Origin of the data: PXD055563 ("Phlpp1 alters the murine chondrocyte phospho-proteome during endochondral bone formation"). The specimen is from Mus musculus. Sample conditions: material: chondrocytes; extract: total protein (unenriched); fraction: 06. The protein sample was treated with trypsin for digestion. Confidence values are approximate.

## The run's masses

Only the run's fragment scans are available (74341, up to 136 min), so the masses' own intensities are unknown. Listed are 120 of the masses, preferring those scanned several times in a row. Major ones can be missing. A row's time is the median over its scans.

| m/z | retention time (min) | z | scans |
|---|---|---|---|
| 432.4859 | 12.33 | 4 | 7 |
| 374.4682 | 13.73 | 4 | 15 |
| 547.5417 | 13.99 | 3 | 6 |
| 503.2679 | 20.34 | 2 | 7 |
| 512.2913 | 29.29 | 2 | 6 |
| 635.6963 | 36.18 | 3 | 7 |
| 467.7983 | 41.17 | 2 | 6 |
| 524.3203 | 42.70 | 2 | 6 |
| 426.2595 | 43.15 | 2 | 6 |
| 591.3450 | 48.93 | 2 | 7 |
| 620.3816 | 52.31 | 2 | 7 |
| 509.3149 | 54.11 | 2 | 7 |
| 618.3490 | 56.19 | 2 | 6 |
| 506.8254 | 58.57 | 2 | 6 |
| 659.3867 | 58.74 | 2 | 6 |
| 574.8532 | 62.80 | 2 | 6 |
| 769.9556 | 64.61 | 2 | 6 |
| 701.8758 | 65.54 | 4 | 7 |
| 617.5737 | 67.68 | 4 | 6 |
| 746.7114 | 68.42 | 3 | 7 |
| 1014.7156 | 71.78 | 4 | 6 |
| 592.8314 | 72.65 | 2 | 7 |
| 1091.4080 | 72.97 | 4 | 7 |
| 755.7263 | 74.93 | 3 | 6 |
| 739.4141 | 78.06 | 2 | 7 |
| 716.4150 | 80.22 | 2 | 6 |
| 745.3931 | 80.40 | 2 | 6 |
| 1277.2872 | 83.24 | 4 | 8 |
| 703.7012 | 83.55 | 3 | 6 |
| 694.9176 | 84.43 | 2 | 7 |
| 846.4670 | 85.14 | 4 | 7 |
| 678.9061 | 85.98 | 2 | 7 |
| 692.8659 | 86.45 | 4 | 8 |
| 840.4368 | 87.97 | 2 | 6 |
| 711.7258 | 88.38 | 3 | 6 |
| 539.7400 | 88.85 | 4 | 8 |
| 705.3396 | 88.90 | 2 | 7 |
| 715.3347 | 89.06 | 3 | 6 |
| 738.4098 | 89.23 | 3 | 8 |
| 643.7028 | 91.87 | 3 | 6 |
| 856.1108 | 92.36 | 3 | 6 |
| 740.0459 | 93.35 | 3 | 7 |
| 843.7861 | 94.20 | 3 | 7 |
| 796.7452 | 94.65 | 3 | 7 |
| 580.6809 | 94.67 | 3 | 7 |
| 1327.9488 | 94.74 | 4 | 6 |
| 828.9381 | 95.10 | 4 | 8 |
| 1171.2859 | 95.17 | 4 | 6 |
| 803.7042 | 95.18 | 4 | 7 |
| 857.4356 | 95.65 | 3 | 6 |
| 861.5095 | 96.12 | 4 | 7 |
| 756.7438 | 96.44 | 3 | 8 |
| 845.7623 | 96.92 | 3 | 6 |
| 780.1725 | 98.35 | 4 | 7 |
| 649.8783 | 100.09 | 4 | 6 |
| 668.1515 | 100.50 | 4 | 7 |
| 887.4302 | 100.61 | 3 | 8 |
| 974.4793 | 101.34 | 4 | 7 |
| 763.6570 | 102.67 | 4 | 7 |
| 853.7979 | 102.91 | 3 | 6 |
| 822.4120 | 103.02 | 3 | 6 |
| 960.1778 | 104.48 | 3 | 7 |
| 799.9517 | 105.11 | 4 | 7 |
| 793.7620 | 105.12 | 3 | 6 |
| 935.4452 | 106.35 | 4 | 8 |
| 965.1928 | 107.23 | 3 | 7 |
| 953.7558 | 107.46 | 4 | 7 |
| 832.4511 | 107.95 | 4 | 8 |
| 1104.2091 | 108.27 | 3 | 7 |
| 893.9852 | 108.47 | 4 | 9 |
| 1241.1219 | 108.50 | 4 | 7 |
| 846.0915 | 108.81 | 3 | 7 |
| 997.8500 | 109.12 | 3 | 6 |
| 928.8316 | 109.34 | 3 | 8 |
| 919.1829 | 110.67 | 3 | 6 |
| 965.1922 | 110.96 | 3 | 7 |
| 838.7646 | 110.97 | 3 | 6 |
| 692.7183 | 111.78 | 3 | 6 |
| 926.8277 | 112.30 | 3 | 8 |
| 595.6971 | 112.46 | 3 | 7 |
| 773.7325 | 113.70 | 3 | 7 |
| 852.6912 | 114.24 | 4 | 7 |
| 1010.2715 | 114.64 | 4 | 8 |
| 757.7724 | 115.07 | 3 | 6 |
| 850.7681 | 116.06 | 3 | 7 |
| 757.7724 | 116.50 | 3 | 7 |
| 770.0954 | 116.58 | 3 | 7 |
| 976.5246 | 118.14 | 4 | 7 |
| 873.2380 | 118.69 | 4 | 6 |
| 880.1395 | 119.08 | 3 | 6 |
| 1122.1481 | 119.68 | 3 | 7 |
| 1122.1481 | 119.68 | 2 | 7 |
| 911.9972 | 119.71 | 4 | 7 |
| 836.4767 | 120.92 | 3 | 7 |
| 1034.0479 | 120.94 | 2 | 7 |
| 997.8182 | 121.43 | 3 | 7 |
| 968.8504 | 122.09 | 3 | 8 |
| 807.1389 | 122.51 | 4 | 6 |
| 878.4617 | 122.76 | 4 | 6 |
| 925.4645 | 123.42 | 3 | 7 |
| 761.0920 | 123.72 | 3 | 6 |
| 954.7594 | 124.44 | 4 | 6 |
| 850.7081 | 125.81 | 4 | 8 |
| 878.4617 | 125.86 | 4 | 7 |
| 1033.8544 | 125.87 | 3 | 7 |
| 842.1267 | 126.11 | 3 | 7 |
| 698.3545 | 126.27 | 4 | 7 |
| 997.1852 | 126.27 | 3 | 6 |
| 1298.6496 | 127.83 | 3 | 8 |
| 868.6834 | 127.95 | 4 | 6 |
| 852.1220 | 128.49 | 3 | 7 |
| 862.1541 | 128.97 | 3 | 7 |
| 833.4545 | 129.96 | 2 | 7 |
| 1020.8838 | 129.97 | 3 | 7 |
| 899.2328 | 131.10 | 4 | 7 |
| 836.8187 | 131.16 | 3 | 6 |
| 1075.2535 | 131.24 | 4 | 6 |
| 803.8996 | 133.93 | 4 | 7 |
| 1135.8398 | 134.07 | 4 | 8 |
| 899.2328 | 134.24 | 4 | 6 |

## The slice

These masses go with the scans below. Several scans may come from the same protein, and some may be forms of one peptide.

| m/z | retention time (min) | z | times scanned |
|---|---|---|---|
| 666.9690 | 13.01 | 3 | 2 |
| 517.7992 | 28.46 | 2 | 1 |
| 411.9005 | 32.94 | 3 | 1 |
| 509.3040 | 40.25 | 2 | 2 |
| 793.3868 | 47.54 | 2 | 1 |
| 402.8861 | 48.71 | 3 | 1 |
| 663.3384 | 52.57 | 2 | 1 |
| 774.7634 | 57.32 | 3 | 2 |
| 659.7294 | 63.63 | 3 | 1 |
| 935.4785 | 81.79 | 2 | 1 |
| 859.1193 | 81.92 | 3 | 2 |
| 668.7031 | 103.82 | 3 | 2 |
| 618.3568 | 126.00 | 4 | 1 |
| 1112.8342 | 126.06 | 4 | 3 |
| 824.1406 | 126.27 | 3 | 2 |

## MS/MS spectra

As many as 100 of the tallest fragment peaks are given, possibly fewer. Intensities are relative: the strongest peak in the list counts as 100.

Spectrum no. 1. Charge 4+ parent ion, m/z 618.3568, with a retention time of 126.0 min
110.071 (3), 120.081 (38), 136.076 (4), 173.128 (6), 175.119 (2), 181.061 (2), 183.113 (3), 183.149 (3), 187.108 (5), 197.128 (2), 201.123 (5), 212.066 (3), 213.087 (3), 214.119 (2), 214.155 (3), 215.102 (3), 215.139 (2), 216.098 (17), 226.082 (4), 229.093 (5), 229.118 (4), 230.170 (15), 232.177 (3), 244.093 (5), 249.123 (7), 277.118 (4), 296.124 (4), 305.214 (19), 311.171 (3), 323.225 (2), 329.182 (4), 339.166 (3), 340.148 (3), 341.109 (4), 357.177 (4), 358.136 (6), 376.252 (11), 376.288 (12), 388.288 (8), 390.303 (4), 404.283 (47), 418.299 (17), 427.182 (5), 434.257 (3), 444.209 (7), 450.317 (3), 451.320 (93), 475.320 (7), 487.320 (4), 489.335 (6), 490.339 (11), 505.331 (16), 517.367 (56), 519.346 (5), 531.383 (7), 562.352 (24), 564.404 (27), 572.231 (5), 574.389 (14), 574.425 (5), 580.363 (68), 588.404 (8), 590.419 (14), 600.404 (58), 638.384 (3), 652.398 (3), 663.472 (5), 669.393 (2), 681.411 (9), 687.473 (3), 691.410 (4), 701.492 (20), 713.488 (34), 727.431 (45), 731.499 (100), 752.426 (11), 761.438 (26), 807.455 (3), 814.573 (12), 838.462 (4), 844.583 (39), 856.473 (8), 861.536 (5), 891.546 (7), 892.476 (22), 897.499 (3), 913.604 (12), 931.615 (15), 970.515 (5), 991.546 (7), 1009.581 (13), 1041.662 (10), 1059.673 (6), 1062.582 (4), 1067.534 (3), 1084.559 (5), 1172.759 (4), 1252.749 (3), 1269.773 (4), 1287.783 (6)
Fragment assignments: y1 +K[TMTpro] (451.320) | y2 +E (580.363) | y3 +F (727.431) | y4 +E (856.473) | y5 +N (970.515) | y6 +N (1084.559) | b1 +[TMTpro]-V (404.283) | b2 +L (517.367) | b4 +TL (731.499) | b5 +L (844.583) | b6 +S (931.615) | b7 +Q (1059.673) | b8 +I (1172.759) | b9 +D (1287.783) | y2-H2O (562.352) | y4-H2O (838.462) | y6-NH3 (1067.534) | b3-H2O (600.404) | b4-H2O (713.488) | b6-H2O (913.604) | b7-H2O (1041.662) | b9-H2O (1269.773) | a1 (376.288) | a3 (590.419) | internal LS-CO (173.128) | internal LS-H2O (183.113) | internal DV-CO (187.108) | internal LT-H2O (197.128) | internal LS (201.123) | internal VN (214.119) | internal DV (215.102) | internal LT (215.139) | internal SQ (216.098) | internal NE-H2O (226.082) | internal NN (229.093) | internal ID (229.118) | internal NE (244.093) | internal EF-CO (249.123) | internal EF (277.118) | internal LSQ-H2O (311.171) | internal LSQ (329.182) | internal QID (357.177) | internal NNE (358.136) | internal SQID (444.209) | imm F (120.081) | whole tag (305.214)
Proposed sequence: [TMTpro]-VLTLLSQIDVNNEFEK[TMTpro], secure, 99%

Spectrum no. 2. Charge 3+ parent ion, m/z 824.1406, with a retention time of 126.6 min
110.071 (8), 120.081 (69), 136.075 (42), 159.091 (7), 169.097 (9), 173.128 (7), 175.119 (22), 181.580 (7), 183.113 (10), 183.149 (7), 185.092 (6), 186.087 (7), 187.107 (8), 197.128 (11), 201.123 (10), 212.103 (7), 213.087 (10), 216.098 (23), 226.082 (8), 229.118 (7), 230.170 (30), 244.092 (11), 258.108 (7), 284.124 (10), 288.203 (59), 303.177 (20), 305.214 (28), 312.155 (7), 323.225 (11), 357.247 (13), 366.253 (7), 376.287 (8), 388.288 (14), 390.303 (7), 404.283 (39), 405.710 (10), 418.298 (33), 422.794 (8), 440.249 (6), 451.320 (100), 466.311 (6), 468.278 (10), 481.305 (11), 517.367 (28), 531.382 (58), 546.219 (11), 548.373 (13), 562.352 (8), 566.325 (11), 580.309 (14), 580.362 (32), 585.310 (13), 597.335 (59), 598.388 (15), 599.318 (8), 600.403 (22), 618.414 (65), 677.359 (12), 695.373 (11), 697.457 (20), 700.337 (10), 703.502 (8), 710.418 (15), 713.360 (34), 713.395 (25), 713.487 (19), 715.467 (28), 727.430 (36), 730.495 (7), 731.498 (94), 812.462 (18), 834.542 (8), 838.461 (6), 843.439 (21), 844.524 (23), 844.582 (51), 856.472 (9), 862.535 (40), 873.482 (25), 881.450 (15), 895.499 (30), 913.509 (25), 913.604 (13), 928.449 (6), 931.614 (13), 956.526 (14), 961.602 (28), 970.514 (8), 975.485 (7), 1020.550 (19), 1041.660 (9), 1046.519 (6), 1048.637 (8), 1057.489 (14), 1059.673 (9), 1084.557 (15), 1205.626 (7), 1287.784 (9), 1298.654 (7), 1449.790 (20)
The same neutral mass as scan 1, at another charge. Shared peaks include that scan's b7, b9, y1, y2, y3, y4, y5 and y6.
Fragment assignments: y1 +K[TMTpro] (451.320) | y2 +E (580.362) | y3 +F (727.430) | y4 +E (856.472) | y5 +N (970.514) | y6 +N (1084.557) | y8 +DV (1298.654) | b1 +[TMTpro]-V (404.283) | b2 +L (517.367) | b3 +T (618.414) | b4 +L (731.498) | b5 +L (844.582) | b6 +S (931.614) | b7 +Q (1059.673) | b9 +ID (1287.784) | y2-H2O (562.352) | y4-H2O (838.461) | b3-H2O (600.403) | b4-H2O (713.487) | b6-H2O (913.604) | b7-H2O (1041.660) | a1 (376.287) | a4 (703.502) | imm F (120.081) | whole tag (305.214)
Proposed sequence: [TMTpro]-VLTLLSQIDVNNEFEK[TMTpro], secure, 99%
Probable second peptide in the scan: [TMTpro]-YMNPAIVAPDAFDIIDLSAGGQLTTDQR (4+, m/z 824.93): y1 (175.119) | y2 (303.177) | b2 (599.318) | b3 (713.360) | b5 (881.450) | y9 (975.485) | y10 (1046.519)

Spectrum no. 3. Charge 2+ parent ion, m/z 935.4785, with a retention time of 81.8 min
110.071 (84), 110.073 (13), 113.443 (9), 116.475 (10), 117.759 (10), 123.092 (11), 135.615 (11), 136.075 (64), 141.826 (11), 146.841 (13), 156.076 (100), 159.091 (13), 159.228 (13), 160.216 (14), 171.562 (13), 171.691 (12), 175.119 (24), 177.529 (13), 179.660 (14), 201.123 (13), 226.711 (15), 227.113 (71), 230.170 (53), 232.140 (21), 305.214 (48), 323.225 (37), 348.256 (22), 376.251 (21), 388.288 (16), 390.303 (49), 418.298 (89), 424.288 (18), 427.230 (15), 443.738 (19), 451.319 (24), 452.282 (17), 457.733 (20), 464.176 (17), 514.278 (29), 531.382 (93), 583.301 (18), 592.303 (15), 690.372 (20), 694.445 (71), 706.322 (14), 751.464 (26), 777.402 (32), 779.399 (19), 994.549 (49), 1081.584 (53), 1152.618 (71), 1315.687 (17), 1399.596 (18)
Fragment assignments: y1 +H (156.076) | y2 +A (227.113) | y4 +SI (427.230) | b1 +[TMTpro]-L (418.298) | b2 +I (531.382) | b3 +Y (694.445) | b4 +G (751.464) | b6 +QD (994.549) | b7 +S (1081.584) | b8 +A (1152.618) | b9 +Y (1315.687) | a1 (390.303) | internal SI (201.123) | internal YGQD (464.176) | imm H (110.071) | imm Y (136.075) | whole tag (305.214)
Proposed sequence: [TMTpro]-LIYGQDSAYQSIAH, probable, 90%

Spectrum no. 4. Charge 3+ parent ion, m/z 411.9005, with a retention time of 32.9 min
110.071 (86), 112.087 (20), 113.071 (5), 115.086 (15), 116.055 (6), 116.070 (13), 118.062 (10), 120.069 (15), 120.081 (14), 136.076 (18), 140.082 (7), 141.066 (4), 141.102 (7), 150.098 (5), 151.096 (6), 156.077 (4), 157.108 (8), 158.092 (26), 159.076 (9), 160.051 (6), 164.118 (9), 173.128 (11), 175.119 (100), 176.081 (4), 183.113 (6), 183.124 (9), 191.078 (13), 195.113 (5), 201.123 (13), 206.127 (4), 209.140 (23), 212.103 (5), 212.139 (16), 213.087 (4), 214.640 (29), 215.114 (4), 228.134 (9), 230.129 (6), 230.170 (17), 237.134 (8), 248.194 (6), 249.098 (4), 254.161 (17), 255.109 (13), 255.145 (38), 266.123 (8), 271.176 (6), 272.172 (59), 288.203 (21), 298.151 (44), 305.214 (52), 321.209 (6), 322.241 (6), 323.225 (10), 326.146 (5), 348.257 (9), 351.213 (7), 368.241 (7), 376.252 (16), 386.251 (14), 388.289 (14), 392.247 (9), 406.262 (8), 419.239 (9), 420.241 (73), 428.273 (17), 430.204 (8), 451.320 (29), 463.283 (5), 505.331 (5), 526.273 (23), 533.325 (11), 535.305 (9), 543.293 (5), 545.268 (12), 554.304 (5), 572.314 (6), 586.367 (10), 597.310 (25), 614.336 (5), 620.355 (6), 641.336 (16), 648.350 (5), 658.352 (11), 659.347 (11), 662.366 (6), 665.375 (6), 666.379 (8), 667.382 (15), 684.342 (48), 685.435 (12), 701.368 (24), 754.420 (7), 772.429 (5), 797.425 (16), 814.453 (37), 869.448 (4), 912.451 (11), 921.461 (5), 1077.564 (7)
Fragment assignments: y1 +R (175.119) | y2 +P (272.172) | y3 +R (428.273) | y3++ (214.640) | y5 +AD (614.336) | y6 +S (701.368) | y7 +L (814.453) | b1 +[TMTpro]-D (420.241) | b2 +L (533.325) | b3 +S (620.355) | y1-H2O (157.108) | y1-NH3 (158.092) | y2-H2O (254.161) | y2-NH3 (255.145) | y3-NH3++ (206.127) | y4-NH3 (526.273) | y5-NH3 (597.310) | y6-NH3 (684.342) | y7-NH3 (797.425) | a1 (392.247) | a2 (505.331) | internal SADR (430.204) | imm R-NH3 (112.087) | whole tag (305.214)
Proposed sequence: [TMTpro]-DLSADRPR, secure, 99%

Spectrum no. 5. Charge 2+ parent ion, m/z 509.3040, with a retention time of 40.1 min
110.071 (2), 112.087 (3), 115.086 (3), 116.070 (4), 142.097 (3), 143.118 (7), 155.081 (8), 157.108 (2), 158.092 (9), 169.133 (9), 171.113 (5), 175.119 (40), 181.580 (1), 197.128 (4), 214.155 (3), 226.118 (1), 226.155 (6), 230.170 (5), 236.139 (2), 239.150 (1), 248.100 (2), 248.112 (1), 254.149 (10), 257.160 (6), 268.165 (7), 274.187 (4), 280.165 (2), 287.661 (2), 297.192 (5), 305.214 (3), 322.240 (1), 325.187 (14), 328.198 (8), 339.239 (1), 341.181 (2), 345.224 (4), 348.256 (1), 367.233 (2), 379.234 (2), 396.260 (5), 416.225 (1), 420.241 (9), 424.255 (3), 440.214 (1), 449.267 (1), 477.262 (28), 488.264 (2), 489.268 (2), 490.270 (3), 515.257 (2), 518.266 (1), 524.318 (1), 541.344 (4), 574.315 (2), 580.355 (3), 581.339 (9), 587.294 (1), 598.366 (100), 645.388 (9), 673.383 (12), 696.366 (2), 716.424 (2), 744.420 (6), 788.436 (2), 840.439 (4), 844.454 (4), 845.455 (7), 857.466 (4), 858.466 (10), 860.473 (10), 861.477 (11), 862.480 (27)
Fragment assignments: y1 +R (175.119) | y2 +V (274.187) | y3 +A (345.224) | y5 +PV (541.344) | y6 +G (598.366) | b1 +[TMTpro]-D (420.241) | b2 +G (477.262) | b3 +P (574.315) | b4 +V (673.383) | b5 +A (744.420) | y1-H2O (157.108) | y1-NH3 (158.092) | y2-NH3 (257.160) | y3-NH3 (328.198) | y5-NH3 (524.318) | y6-NH3 (581.339) | a2 (449.267) | a4 (645.388) | a5 (716.424) | internal VA-CO (143.118) | internal GP (155.081) | internal PV-CO (169.133) | internal VA (171.113) | internal PV (197.128) | internal GPV (254.149) | internal PVA (268.165) | internal GPVA (325.187) | internal PVAV (367.233) | imm R-NH3 (112.087) | whole tag (305.214)
Proposed sequence: [TMTpro]-DGPVAVR, secure, 99%

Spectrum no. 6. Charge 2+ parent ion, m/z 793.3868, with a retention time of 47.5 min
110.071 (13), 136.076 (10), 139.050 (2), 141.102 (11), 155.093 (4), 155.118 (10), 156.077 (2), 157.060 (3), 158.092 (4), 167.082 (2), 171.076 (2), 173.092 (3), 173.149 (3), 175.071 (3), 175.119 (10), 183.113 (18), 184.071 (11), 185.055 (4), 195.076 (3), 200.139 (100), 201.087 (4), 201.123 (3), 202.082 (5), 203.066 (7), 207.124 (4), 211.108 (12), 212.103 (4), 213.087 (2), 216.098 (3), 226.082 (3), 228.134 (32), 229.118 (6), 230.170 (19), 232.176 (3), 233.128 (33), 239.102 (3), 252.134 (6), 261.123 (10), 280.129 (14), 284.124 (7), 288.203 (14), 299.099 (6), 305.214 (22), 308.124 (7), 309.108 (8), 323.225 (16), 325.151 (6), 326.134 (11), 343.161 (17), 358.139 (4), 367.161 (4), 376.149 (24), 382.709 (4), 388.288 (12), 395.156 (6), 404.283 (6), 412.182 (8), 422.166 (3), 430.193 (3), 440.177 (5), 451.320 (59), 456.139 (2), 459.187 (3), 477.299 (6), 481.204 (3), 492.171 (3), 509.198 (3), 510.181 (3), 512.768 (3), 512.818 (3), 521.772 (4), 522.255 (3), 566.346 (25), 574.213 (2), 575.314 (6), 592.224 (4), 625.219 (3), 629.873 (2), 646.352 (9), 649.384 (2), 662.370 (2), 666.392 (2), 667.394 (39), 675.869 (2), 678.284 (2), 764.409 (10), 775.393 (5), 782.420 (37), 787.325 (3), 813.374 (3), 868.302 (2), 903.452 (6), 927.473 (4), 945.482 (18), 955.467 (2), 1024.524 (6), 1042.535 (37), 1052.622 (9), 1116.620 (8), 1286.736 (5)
Fragment assignments: y1 +K[TMTpro] (451.320) | y2 +D (566.346) | y3 +T (667.394) | y4 +D (782.420) | y5 +Y (945.482) | y6 +P (1042.535) | y6++ (521.772) | b2 +NI (228.134) | b3 +D (343.161) | b4 +S (430.193) | y3-H2O (649.384) | y4-H2O (764.409) | y5-H2O (927.473) | y6-H2O (1024.524) | y6-H2O++ (512.768) | b2-NH3 (211.108) | b3-H2O (325.151) | b3-NH3 (326.134) | b4-H2O (412.182) | b7-NH3 (787.325) | a2 (200.139) | internal DS-CO (175.071) | internal SN-H2O (184.071) | internal DS-H2O (185.055) | internal ID-CO (201.123) | internal SN (202.082) | internal DS (203.066) | internal NP (212.103) | internal ID (229.118) | internal PY-CO (233.128) | internal PY (261.123) | internal PYD (376.149) | internal PYDTD (592.224) | imm Y (136.076) | whole tag (305.214)
Proposed sequence: NIDSNPYDTDK[TMTpro], secure, 99%

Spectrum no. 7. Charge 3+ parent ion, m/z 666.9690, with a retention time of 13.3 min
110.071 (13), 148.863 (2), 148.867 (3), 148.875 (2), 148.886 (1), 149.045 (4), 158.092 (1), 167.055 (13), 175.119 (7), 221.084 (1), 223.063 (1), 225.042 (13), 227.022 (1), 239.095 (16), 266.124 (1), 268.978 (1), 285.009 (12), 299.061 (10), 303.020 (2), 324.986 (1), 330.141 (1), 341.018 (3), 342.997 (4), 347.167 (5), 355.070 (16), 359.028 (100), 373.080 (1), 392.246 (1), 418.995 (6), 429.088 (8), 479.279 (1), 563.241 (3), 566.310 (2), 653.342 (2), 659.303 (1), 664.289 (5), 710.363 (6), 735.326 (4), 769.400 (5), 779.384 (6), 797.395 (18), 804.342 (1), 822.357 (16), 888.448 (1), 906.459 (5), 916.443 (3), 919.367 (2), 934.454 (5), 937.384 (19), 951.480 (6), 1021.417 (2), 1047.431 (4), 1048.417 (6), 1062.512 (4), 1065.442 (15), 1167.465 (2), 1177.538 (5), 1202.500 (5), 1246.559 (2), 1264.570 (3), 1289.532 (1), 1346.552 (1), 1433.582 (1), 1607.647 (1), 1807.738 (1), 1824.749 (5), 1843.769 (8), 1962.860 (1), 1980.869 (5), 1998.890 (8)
Fragment assignments: y1 +R (175.119) | y3 +GD (347.167) | y5 +SE (563.241) | y6 +T (664.289) | y7 +A (735.326) | y8 +S (822.357) | y9 +D (937.384) | y10 +Q (1065.442) | y11 +H (1202.500) | y12 +S (1289.532) | y13 +G (1346.552) | y14 +S (1433.582) | y16 +SS (1607.647) | b1 +[TMTpro]-S (392.246) | b2 +S (479.279) | b3 +S (566.310) | b4 +S (653.342) | b5 +G (710.363) | b6 +S (797.395) | b7 +H (934.454) | b8 +Q (1062.512) | b9 +D (1177.538) | b10 +S (1264.570) | y1-NH3 (158.092) | y3-NH3 (330.141) | y9-H2O (919.367) | y10-H2O (1047.431) | y10-NH3 (1048.417) | b6-H2O (779.384) | b7-H2O (916.443) | b10-H2O (1246.559) | b11-H2O++ (659.303) | b16-NH3 (1807.738) | a6 (769.400) | a7 (906.459) | precursor (1998.890) | imm H (110.071)
Proposed sequence: [TMTpro]-SSSSGSHQDSATSEGDR, secure, 99%

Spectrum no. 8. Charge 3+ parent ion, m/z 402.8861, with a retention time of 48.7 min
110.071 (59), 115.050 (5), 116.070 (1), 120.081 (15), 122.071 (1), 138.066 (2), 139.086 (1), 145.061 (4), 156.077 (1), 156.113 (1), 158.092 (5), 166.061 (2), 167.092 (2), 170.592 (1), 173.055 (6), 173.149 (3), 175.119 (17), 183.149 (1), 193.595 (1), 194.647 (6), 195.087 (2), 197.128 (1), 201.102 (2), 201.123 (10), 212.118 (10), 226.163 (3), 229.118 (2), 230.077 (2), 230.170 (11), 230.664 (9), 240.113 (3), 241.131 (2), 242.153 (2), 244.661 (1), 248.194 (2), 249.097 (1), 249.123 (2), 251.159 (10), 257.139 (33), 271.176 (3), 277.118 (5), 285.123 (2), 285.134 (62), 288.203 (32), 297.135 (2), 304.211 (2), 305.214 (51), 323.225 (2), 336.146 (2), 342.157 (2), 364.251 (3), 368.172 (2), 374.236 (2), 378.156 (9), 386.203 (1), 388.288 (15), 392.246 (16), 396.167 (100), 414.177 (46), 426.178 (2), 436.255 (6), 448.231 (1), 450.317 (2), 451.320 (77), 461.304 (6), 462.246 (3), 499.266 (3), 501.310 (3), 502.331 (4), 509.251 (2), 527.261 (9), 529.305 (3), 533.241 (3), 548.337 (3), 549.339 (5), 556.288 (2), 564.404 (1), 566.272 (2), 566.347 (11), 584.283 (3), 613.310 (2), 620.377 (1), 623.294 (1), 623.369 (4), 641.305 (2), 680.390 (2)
Fragment assignments: y1 +K[TMTpro] (451.320) | y1++ (226.163) | y2 +D (566.347) | y3 +G (623.369) | y4 +G (680.390) | b2 +HF (285.134) | b3 +E (414.177) | b4 +L (527.261) | b5 +G (584.283) | b6 +G (641.305) | y2-H2O (548.337) | b3-H2O (396.167) | b4-H2O (509.251) | b5-H2O (566.272) | b6-H2O (623.294) | a2 (257.139) | a4 (499.266) | a5 (556.288) | a6 (613.310) | internal GG (115.050) | internal GD-CO (145.061) | internal GD (173.055) | internal GGD (230.077) | internal FE-CO (249.123) | internal FE (277.118) | imm H (110.071) | imm F (120.081) | whole tag (305.214)
Proposed sequence: HFELGGDK[TMTpro], secure, 99%

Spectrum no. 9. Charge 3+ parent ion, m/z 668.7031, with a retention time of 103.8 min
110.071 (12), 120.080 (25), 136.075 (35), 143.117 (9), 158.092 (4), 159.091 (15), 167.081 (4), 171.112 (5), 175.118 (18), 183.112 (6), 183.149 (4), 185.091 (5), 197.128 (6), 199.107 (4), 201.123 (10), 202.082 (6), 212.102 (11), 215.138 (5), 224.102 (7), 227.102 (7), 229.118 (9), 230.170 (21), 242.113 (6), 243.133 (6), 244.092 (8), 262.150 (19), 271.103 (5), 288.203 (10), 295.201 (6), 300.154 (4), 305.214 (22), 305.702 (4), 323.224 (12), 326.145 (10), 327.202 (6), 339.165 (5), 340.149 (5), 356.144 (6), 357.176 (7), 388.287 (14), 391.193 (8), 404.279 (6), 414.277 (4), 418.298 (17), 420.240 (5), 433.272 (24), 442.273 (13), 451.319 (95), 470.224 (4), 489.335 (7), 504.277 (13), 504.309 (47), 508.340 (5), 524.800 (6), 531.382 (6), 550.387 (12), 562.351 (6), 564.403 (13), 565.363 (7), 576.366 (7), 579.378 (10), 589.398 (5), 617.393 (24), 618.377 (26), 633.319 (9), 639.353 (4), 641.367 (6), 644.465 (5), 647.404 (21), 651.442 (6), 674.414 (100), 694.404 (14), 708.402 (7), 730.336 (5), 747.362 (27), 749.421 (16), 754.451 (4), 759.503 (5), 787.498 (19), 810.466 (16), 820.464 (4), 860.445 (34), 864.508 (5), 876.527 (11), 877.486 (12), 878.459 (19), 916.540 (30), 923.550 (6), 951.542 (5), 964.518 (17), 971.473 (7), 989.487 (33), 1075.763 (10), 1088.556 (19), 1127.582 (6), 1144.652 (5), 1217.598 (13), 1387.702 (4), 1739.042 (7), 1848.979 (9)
Fragment assignments: y1 +R (175.118) | y2 +S (262.150) | y3 +E (391.193) | y4 +I (504.277) | y5 +E (633.319) | y6 +N (747.362) | y7 +L (860.445) | y8 +E (989.487) | y9 +V (1088.556) | y10 +E (1217.598) | y12 +GI (1387.702) | b1 +[TMTpro]-Q (433.272) | b2 +A (504.309) | b3 +I (617.393) | b4 +G (674.414) | b5 +I (787.498) | b6 +E (916.540) | b8 +VE (1144.652) | y1-NH3 (158.092) | y6-NH3 (730.336) | y8-H2O (971.473) | a3 (589.398) | a5 (759.503) | internal GIE (300.154) | internal ELN-H2O (339.165) | internal ELN (357.176) | whole tag (305.214)
Proposed sequence: [TMTpro]-QAIGIEVELNEIESR, secure, 99%
Probable second peptide in the scan: [TMTpro]-IAEMEYSGANSIFLR (3+, m/z 669.02): y2 (288.203) | b2 (489.335) | b3 (618.377) | b4 (749.421) | y7 (820.464) | y8 (877.486) | b5 (878.459) | y9 (964.518) | y10 (1127.582)

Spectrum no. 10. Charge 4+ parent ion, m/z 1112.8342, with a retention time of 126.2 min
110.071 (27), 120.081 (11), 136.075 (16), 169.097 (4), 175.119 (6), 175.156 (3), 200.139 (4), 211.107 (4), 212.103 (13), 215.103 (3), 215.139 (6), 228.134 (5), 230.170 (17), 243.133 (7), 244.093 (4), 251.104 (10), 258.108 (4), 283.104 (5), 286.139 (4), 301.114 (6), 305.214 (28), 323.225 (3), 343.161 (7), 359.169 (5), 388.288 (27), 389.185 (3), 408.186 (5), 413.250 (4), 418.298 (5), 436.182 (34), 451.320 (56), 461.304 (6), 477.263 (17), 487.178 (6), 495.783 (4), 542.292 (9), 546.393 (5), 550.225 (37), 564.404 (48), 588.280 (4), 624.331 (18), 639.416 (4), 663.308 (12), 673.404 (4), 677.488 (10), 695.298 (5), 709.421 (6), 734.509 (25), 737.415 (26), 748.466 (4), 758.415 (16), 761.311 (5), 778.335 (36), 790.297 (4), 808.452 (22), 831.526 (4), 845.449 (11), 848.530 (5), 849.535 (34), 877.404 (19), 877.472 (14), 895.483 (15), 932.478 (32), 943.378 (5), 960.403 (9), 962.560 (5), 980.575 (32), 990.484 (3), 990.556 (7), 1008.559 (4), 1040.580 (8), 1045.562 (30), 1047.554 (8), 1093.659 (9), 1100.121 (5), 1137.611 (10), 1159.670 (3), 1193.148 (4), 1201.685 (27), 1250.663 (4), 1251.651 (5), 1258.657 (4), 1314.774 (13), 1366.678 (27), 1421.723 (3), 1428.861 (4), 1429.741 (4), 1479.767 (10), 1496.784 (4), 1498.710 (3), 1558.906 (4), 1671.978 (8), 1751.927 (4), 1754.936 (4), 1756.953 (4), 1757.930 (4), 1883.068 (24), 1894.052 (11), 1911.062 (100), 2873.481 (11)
Fragment assignments: y1 +K[TMTpro] (451.320) | y2 +I (564.404) | y3 +I (677.488) | y4 +G (734.509) | y5 +N[Deamidated] (849.535) | y6 +M (980.575) | y7 +I (1093.659) | b2 +[TMTpro]-GD (477.263) | b3 +F (624.331) | b4 +L (737.415) | b5 +A (808.452) | b6 +S (895.483) | b7 +L (1008.559) | b8 +E (1137.611) | b9 +N (1251.651) | b10 +D (1366.678) | b11 +I (1479.767) | b14++ +K[TMTpro]PA (1040.580) | b17++ +FGT (1193.148) | y2-H2O (546.393) | b6-H2O (877.472) | b7-H2O (990.556) | b12-H2O (1894.052) | a4 (709.421) | internal N[Deamidated]GI (286.139) | internal NDI (343.161) | internal NQED (487.178) | internal PAFGTN (588.280) | internal K[TMTpro]PAF (748.466) | imm F (120.081) | imm Y (136.075) | whole tag (305.214)
Proposed sequence: [TMTpro]-GDFLASLENDIK[TMTpro]PAFGTNQEDYASYIMN[Deamidated]GIIK[TMTpro], secure, 99%

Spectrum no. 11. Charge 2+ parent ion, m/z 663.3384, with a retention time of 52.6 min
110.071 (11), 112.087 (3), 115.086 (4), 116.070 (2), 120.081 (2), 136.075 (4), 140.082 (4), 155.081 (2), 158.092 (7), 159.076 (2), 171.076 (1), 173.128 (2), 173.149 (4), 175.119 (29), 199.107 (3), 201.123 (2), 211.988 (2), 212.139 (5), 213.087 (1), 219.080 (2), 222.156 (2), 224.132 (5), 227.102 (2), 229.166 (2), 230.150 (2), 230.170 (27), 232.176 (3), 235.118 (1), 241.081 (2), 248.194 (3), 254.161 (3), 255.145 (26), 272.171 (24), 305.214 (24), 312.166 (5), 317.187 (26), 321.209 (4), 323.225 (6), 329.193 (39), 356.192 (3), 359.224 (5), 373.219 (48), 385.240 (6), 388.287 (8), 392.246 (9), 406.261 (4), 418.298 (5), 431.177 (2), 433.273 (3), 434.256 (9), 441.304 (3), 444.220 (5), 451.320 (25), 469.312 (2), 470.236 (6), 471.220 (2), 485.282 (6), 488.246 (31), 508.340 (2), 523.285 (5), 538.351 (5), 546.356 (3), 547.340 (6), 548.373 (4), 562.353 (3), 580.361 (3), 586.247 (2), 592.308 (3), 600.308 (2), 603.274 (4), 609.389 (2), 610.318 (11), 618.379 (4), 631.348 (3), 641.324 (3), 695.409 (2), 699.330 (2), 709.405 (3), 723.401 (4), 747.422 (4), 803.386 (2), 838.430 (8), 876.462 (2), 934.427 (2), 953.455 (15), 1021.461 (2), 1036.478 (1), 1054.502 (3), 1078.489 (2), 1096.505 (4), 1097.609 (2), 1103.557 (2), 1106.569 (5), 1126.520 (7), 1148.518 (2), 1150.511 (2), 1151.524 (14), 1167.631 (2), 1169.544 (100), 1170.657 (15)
Fragment assignments: y1 +R (175.119) | y2 +P (272.171) | y3 +T (373.219) | y4 +D (488.246) | y5 +D (603.274) | y7 +SI (803.386) | y8 +M (934.427) | b1 +[TMTpro]-S (392.246) | b2 +M (523.285) | b3 +S (610.318) | b4 +I (723.401) | b5 +D (838.430) | b6 +D (953.455) | b7 +T (1054.502) | y1-NH3 (158.092) | y2-H2O (254.161) | y2-NH3 (255.145) | y3-NH3 (356.192) | y4-H2O (470.236) | y4-NH3 (471.220) | y5-NH3 (586.247) | y6-NH3 (699.330) | b3-H2O (592.308) | a4 (695.409) | internal SIDD (431.177) | imm R-NH3 (112.087) | whole tag (305.214)
Proposed sequence: [TMTpro]-SMSIDDTPR, secure, 99%

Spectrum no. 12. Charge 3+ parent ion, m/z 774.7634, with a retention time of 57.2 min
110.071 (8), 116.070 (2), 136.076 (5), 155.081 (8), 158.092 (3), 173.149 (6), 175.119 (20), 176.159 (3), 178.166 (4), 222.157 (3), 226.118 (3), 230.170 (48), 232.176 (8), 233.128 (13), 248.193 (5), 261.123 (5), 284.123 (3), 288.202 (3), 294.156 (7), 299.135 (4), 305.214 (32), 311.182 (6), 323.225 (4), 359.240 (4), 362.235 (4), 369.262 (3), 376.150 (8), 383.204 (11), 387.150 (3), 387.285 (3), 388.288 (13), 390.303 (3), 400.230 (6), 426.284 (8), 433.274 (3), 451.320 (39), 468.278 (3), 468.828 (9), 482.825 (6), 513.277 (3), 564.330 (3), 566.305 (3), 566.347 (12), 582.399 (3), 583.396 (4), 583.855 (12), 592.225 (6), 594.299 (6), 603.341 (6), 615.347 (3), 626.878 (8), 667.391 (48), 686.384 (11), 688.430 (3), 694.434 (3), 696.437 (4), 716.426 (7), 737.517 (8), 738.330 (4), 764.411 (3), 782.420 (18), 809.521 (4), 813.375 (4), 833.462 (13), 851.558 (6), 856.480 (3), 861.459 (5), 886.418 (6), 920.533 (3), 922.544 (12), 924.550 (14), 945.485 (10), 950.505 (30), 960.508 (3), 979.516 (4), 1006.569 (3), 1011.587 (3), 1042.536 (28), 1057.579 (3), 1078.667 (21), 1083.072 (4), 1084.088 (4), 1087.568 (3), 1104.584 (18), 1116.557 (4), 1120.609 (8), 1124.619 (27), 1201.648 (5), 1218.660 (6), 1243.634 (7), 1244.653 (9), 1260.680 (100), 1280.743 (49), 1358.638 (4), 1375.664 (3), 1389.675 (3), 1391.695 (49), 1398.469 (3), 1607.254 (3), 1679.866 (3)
Against scan 6, the neutral mass is about 736.51 Da heavier. The peaks in common include that scan's y1, y2, y3, y4, y5 and y6.
Fragment assignments: y1 +K[TMTpro] (451.320) | y2 +D (566.347) | y3 +T (667.391) | y4 +D (782.420) | y5 +Y (945.485) | y6 +P (1042.536) | y9 +DSN (1358.638) | b1 +[TMTpro]-K[TMTpro] (737.517) | b1++ (369.262) | b2 +N (851.558) | b2++ (426.284) | b3++ +I (482.825) | b5++ +DS (583.855) | b6 +N (1280.743) | y4-H2O (764.411) | y4-NH3++ (383.204) | internal SNP (299.135) | internal PYD (376.150) | internal PYDTD (592.225) | imm Y (136.076) | whole tag (305.214)
Proposed sequence: [TMTpro]-K[TMTpro]NIDSNPYDTDK[TMTpro], secure, 99%

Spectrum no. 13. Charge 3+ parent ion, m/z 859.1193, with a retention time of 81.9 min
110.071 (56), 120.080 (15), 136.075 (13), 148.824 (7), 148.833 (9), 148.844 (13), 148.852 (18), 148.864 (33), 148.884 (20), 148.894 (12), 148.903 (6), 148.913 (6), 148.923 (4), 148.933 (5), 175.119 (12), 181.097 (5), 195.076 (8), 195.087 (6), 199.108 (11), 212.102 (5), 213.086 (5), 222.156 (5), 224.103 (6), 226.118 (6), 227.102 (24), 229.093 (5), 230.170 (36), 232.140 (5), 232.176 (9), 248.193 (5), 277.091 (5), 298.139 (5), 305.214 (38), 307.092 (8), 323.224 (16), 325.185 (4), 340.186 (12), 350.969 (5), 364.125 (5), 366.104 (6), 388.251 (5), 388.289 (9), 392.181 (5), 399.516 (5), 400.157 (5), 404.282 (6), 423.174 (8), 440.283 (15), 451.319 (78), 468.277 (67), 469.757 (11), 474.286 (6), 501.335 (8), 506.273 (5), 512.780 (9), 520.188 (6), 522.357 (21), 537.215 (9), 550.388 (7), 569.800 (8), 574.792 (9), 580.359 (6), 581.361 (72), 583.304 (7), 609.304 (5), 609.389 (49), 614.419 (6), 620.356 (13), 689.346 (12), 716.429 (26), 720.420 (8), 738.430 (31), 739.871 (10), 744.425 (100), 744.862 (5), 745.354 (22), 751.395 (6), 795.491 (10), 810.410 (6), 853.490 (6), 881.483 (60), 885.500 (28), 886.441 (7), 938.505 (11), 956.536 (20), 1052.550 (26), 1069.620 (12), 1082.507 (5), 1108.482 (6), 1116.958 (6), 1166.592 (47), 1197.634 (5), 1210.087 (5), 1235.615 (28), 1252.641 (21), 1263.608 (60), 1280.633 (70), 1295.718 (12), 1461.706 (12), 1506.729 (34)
Fragment assignments: y1 +K[TMTpro] (451.319) | y2 +A (522.357) | y3 +S (609.389) | y4 +E (738.430) | y5 +F (885.500) | y6 +A (956.536) | y7 +L (1069.620) | y9 +PE (1295.718) | b1 +[TMTpro]-Y (468.277) | b2 +L (581.361) | b3 +Y (744.425) | b4 +H (881.483) | b5 +G (938.505) | b5++ (469.757) | b6 +N (1052.550) | b7 +N (1166.592) | b8 +N (1280.633) | b9++ +P (689.346) | b10 +E (1506.729) | b11++ +L (810.410) | y4-H2O (720.420) | b7-H2O++ (574.792) | b8-NH3 (1263.608) | b10-H2O++ (744.862) | b10-NH3++ (745.354) | a1 (440.283) | a3 (716.429) | a4 (853.490) | a8 (1252.641) | internal HG (195.087) | internal PE-CO (199.108) | internal NP (212.102) | internal PE (227.102) | internal NN (229.093) | internal PEL (340.186) | internal GNNN (400.157) | internal HGNN (423.174) | imm H (110.071) | imm F (120.080) | imm Y (136.075) | whole tag (305.214)
Proposed sequence: [TMTpro]-YLYHGNNNPELAFESAK[TMTpro], secure, 99%

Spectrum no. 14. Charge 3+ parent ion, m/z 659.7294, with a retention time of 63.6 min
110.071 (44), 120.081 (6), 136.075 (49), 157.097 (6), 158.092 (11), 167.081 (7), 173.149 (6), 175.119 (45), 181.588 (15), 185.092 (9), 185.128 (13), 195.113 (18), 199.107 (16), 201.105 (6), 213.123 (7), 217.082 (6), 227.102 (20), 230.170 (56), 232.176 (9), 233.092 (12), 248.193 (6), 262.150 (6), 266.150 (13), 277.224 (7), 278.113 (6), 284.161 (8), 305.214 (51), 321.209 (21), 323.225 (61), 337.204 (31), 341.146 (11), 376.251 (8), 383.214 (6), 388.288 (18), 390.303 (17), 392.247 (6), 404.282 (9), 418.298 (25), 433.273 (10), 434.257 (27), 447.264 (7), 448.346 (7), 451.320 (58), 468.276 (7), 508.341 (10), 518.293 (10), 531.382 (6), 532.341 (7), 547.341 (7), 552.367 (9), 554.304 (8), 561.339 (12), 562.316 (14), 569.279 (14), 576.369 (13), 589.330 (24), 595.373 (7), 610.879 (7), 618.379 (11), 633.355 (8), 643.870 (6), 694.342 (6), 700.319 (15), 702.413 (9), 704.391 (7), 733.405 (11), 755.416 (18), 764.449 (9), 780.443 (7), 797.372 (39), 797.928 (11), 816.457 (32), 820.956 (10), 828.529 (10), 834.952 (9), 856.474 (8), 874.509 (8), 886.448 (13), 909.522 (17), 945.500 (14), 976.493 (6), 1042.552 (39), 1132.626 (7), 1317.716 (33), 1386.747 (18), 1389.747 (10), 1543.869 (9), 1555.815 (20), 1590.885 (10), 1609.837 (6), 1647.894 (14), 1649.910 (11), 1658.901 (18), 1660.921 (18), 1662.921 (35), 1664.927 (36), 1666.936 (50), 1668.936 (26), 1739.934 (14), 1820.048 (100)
Fragment assignments: -
Proposed sequence: unidentified

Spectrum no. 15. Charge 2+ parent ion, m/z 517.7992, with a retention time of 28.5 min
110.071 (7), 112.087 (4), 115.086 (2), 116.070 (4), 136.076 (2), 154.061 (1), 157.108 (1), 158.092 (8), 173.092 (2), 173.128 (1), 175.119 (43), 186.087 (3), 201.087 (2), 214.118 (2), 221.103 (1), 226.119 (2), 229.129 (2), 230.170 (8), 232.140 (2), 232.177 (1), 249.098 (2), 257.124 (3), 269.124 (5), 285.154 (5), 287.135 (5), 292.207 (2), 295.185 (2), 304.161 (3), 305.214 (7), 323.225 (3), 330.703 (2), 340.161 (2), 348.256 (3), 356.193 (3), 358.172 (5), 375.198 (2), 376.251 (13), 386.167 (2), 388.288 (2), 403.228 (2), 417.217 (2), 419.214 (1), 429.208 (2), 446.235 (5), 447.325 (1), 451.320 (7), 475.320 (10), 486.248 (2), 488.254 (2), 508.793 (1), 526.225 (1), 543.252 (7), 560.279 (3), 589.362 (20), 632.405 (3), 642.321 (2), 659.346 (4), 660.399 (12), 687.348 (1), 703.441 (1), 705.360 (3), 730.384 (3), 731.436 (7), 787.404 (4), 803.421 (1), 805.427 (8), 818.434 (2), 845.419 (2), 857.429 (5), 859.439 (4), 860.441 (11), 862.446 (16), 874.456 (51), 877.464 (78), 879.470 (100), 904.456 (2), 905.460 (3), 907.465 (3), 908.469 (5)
Fragment assignments: y1 +R (175.119) | y2 +E (304.161) | y3 +A (375.198) | y4 +A (446.235) | y5 +N (560.279) | y6 +V (659.346) | b1 +[TMTpro]-A (376.251) | b2 +V (475.320) | b3 +N (589.362) | b4 +A (660.399) | b5 +A (731.436) | y1-H2O (157.108) | y1-NH3 (158.092) | y2-NH3 (287.135) | y3-NH3 (358.172) | y4-NH3 (429.208) | y5-NH3 (543.252) | y6-NH3 (642.321) | a1 (348.256) | a2 (447.325) | a4 (632.405) | a5 (703.441) | precursor-H2O++ (508.793) | internal NAA (257.124) | internal VNA (285.154) | internal VNAA (356.193) | internal NAAE (386.167) | imm R-NH3 (112.087) | whole tag (305.214)
Proposed sequence: [TMTpro]-AVNAAER, secure, 99%

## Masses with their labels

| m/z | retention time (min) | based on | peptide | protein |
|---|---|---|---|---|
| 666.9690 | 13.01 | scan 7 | [TMTpro]-SSSSGSHQDSATSEGDR | Cdkn2aip |
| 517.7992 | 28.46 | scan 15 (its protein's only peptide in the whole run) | [TMTpro]-AVNAAER | Plekha3 (rests on one peptide) |
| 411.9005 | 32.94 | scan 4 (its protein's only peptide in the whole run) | [TMTpro]-DLSADRPR | Zfp36l1 (rests on one peptide) |
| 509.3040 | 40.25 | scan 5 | [TMTpro]-DGPVAVR | Nup205 |
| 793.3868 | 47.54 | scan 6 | NIDSNPYDTDK[TMTpro] | Nsf |
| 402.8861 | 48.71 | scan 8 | HFELGGDK[TMTpro] | Rpl36a |
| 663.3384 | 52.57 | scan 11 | [TMTpro]-SMSIDDTPR | Dock7 |
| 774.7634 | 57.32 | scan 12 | [TMTpro]-K[TMTpro]NIDSNPYDTDK[TMTpro] | Nsf |
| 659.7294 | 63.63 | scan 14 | unlabelled | - |
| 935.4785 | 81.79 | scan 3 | [TMTpro]-LIYGQDSAYQSIAH | Emd |
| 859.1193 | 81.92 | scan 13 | [TMTpro]-YLYHGNNNPELAFESAK[TMTpro] | Nup205 |
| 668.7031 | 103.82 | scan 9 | [TMTpro]-QAIGIEVELNEIESR | Nup205 |
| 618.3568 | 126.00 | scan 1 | [TMTpro]-VLTLLSQIDVNNEFEK[TMTpro] | Nup205 |
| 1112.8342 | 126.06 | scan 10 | [TMTpro]-GDFLASLENDIK[TMTpro]PAFGTNQEDYASYIMN[Deamidated]GIIK[TMTpro] | Nsf |
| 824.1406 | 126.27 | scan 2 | [TMTpro]-VLTLLSQIDVNNEFEK[TMTpro] | Nup205 |

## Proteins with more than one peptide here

- Scans 1, 2, 5, 9 and 13: 4 peptides of MKIAA0225 protein (Nup205, Q6ZQG1). These scans cover residues 245-260, 742-756, 961-977 and 1107-1113 of its 2067 residues.
- Scans 6, 10 and 12: 3 peptides of Vesicle-fusing ATPase (Nsf, P46460). These scans cover residues 105-116 and 478-509 of its 744 residues.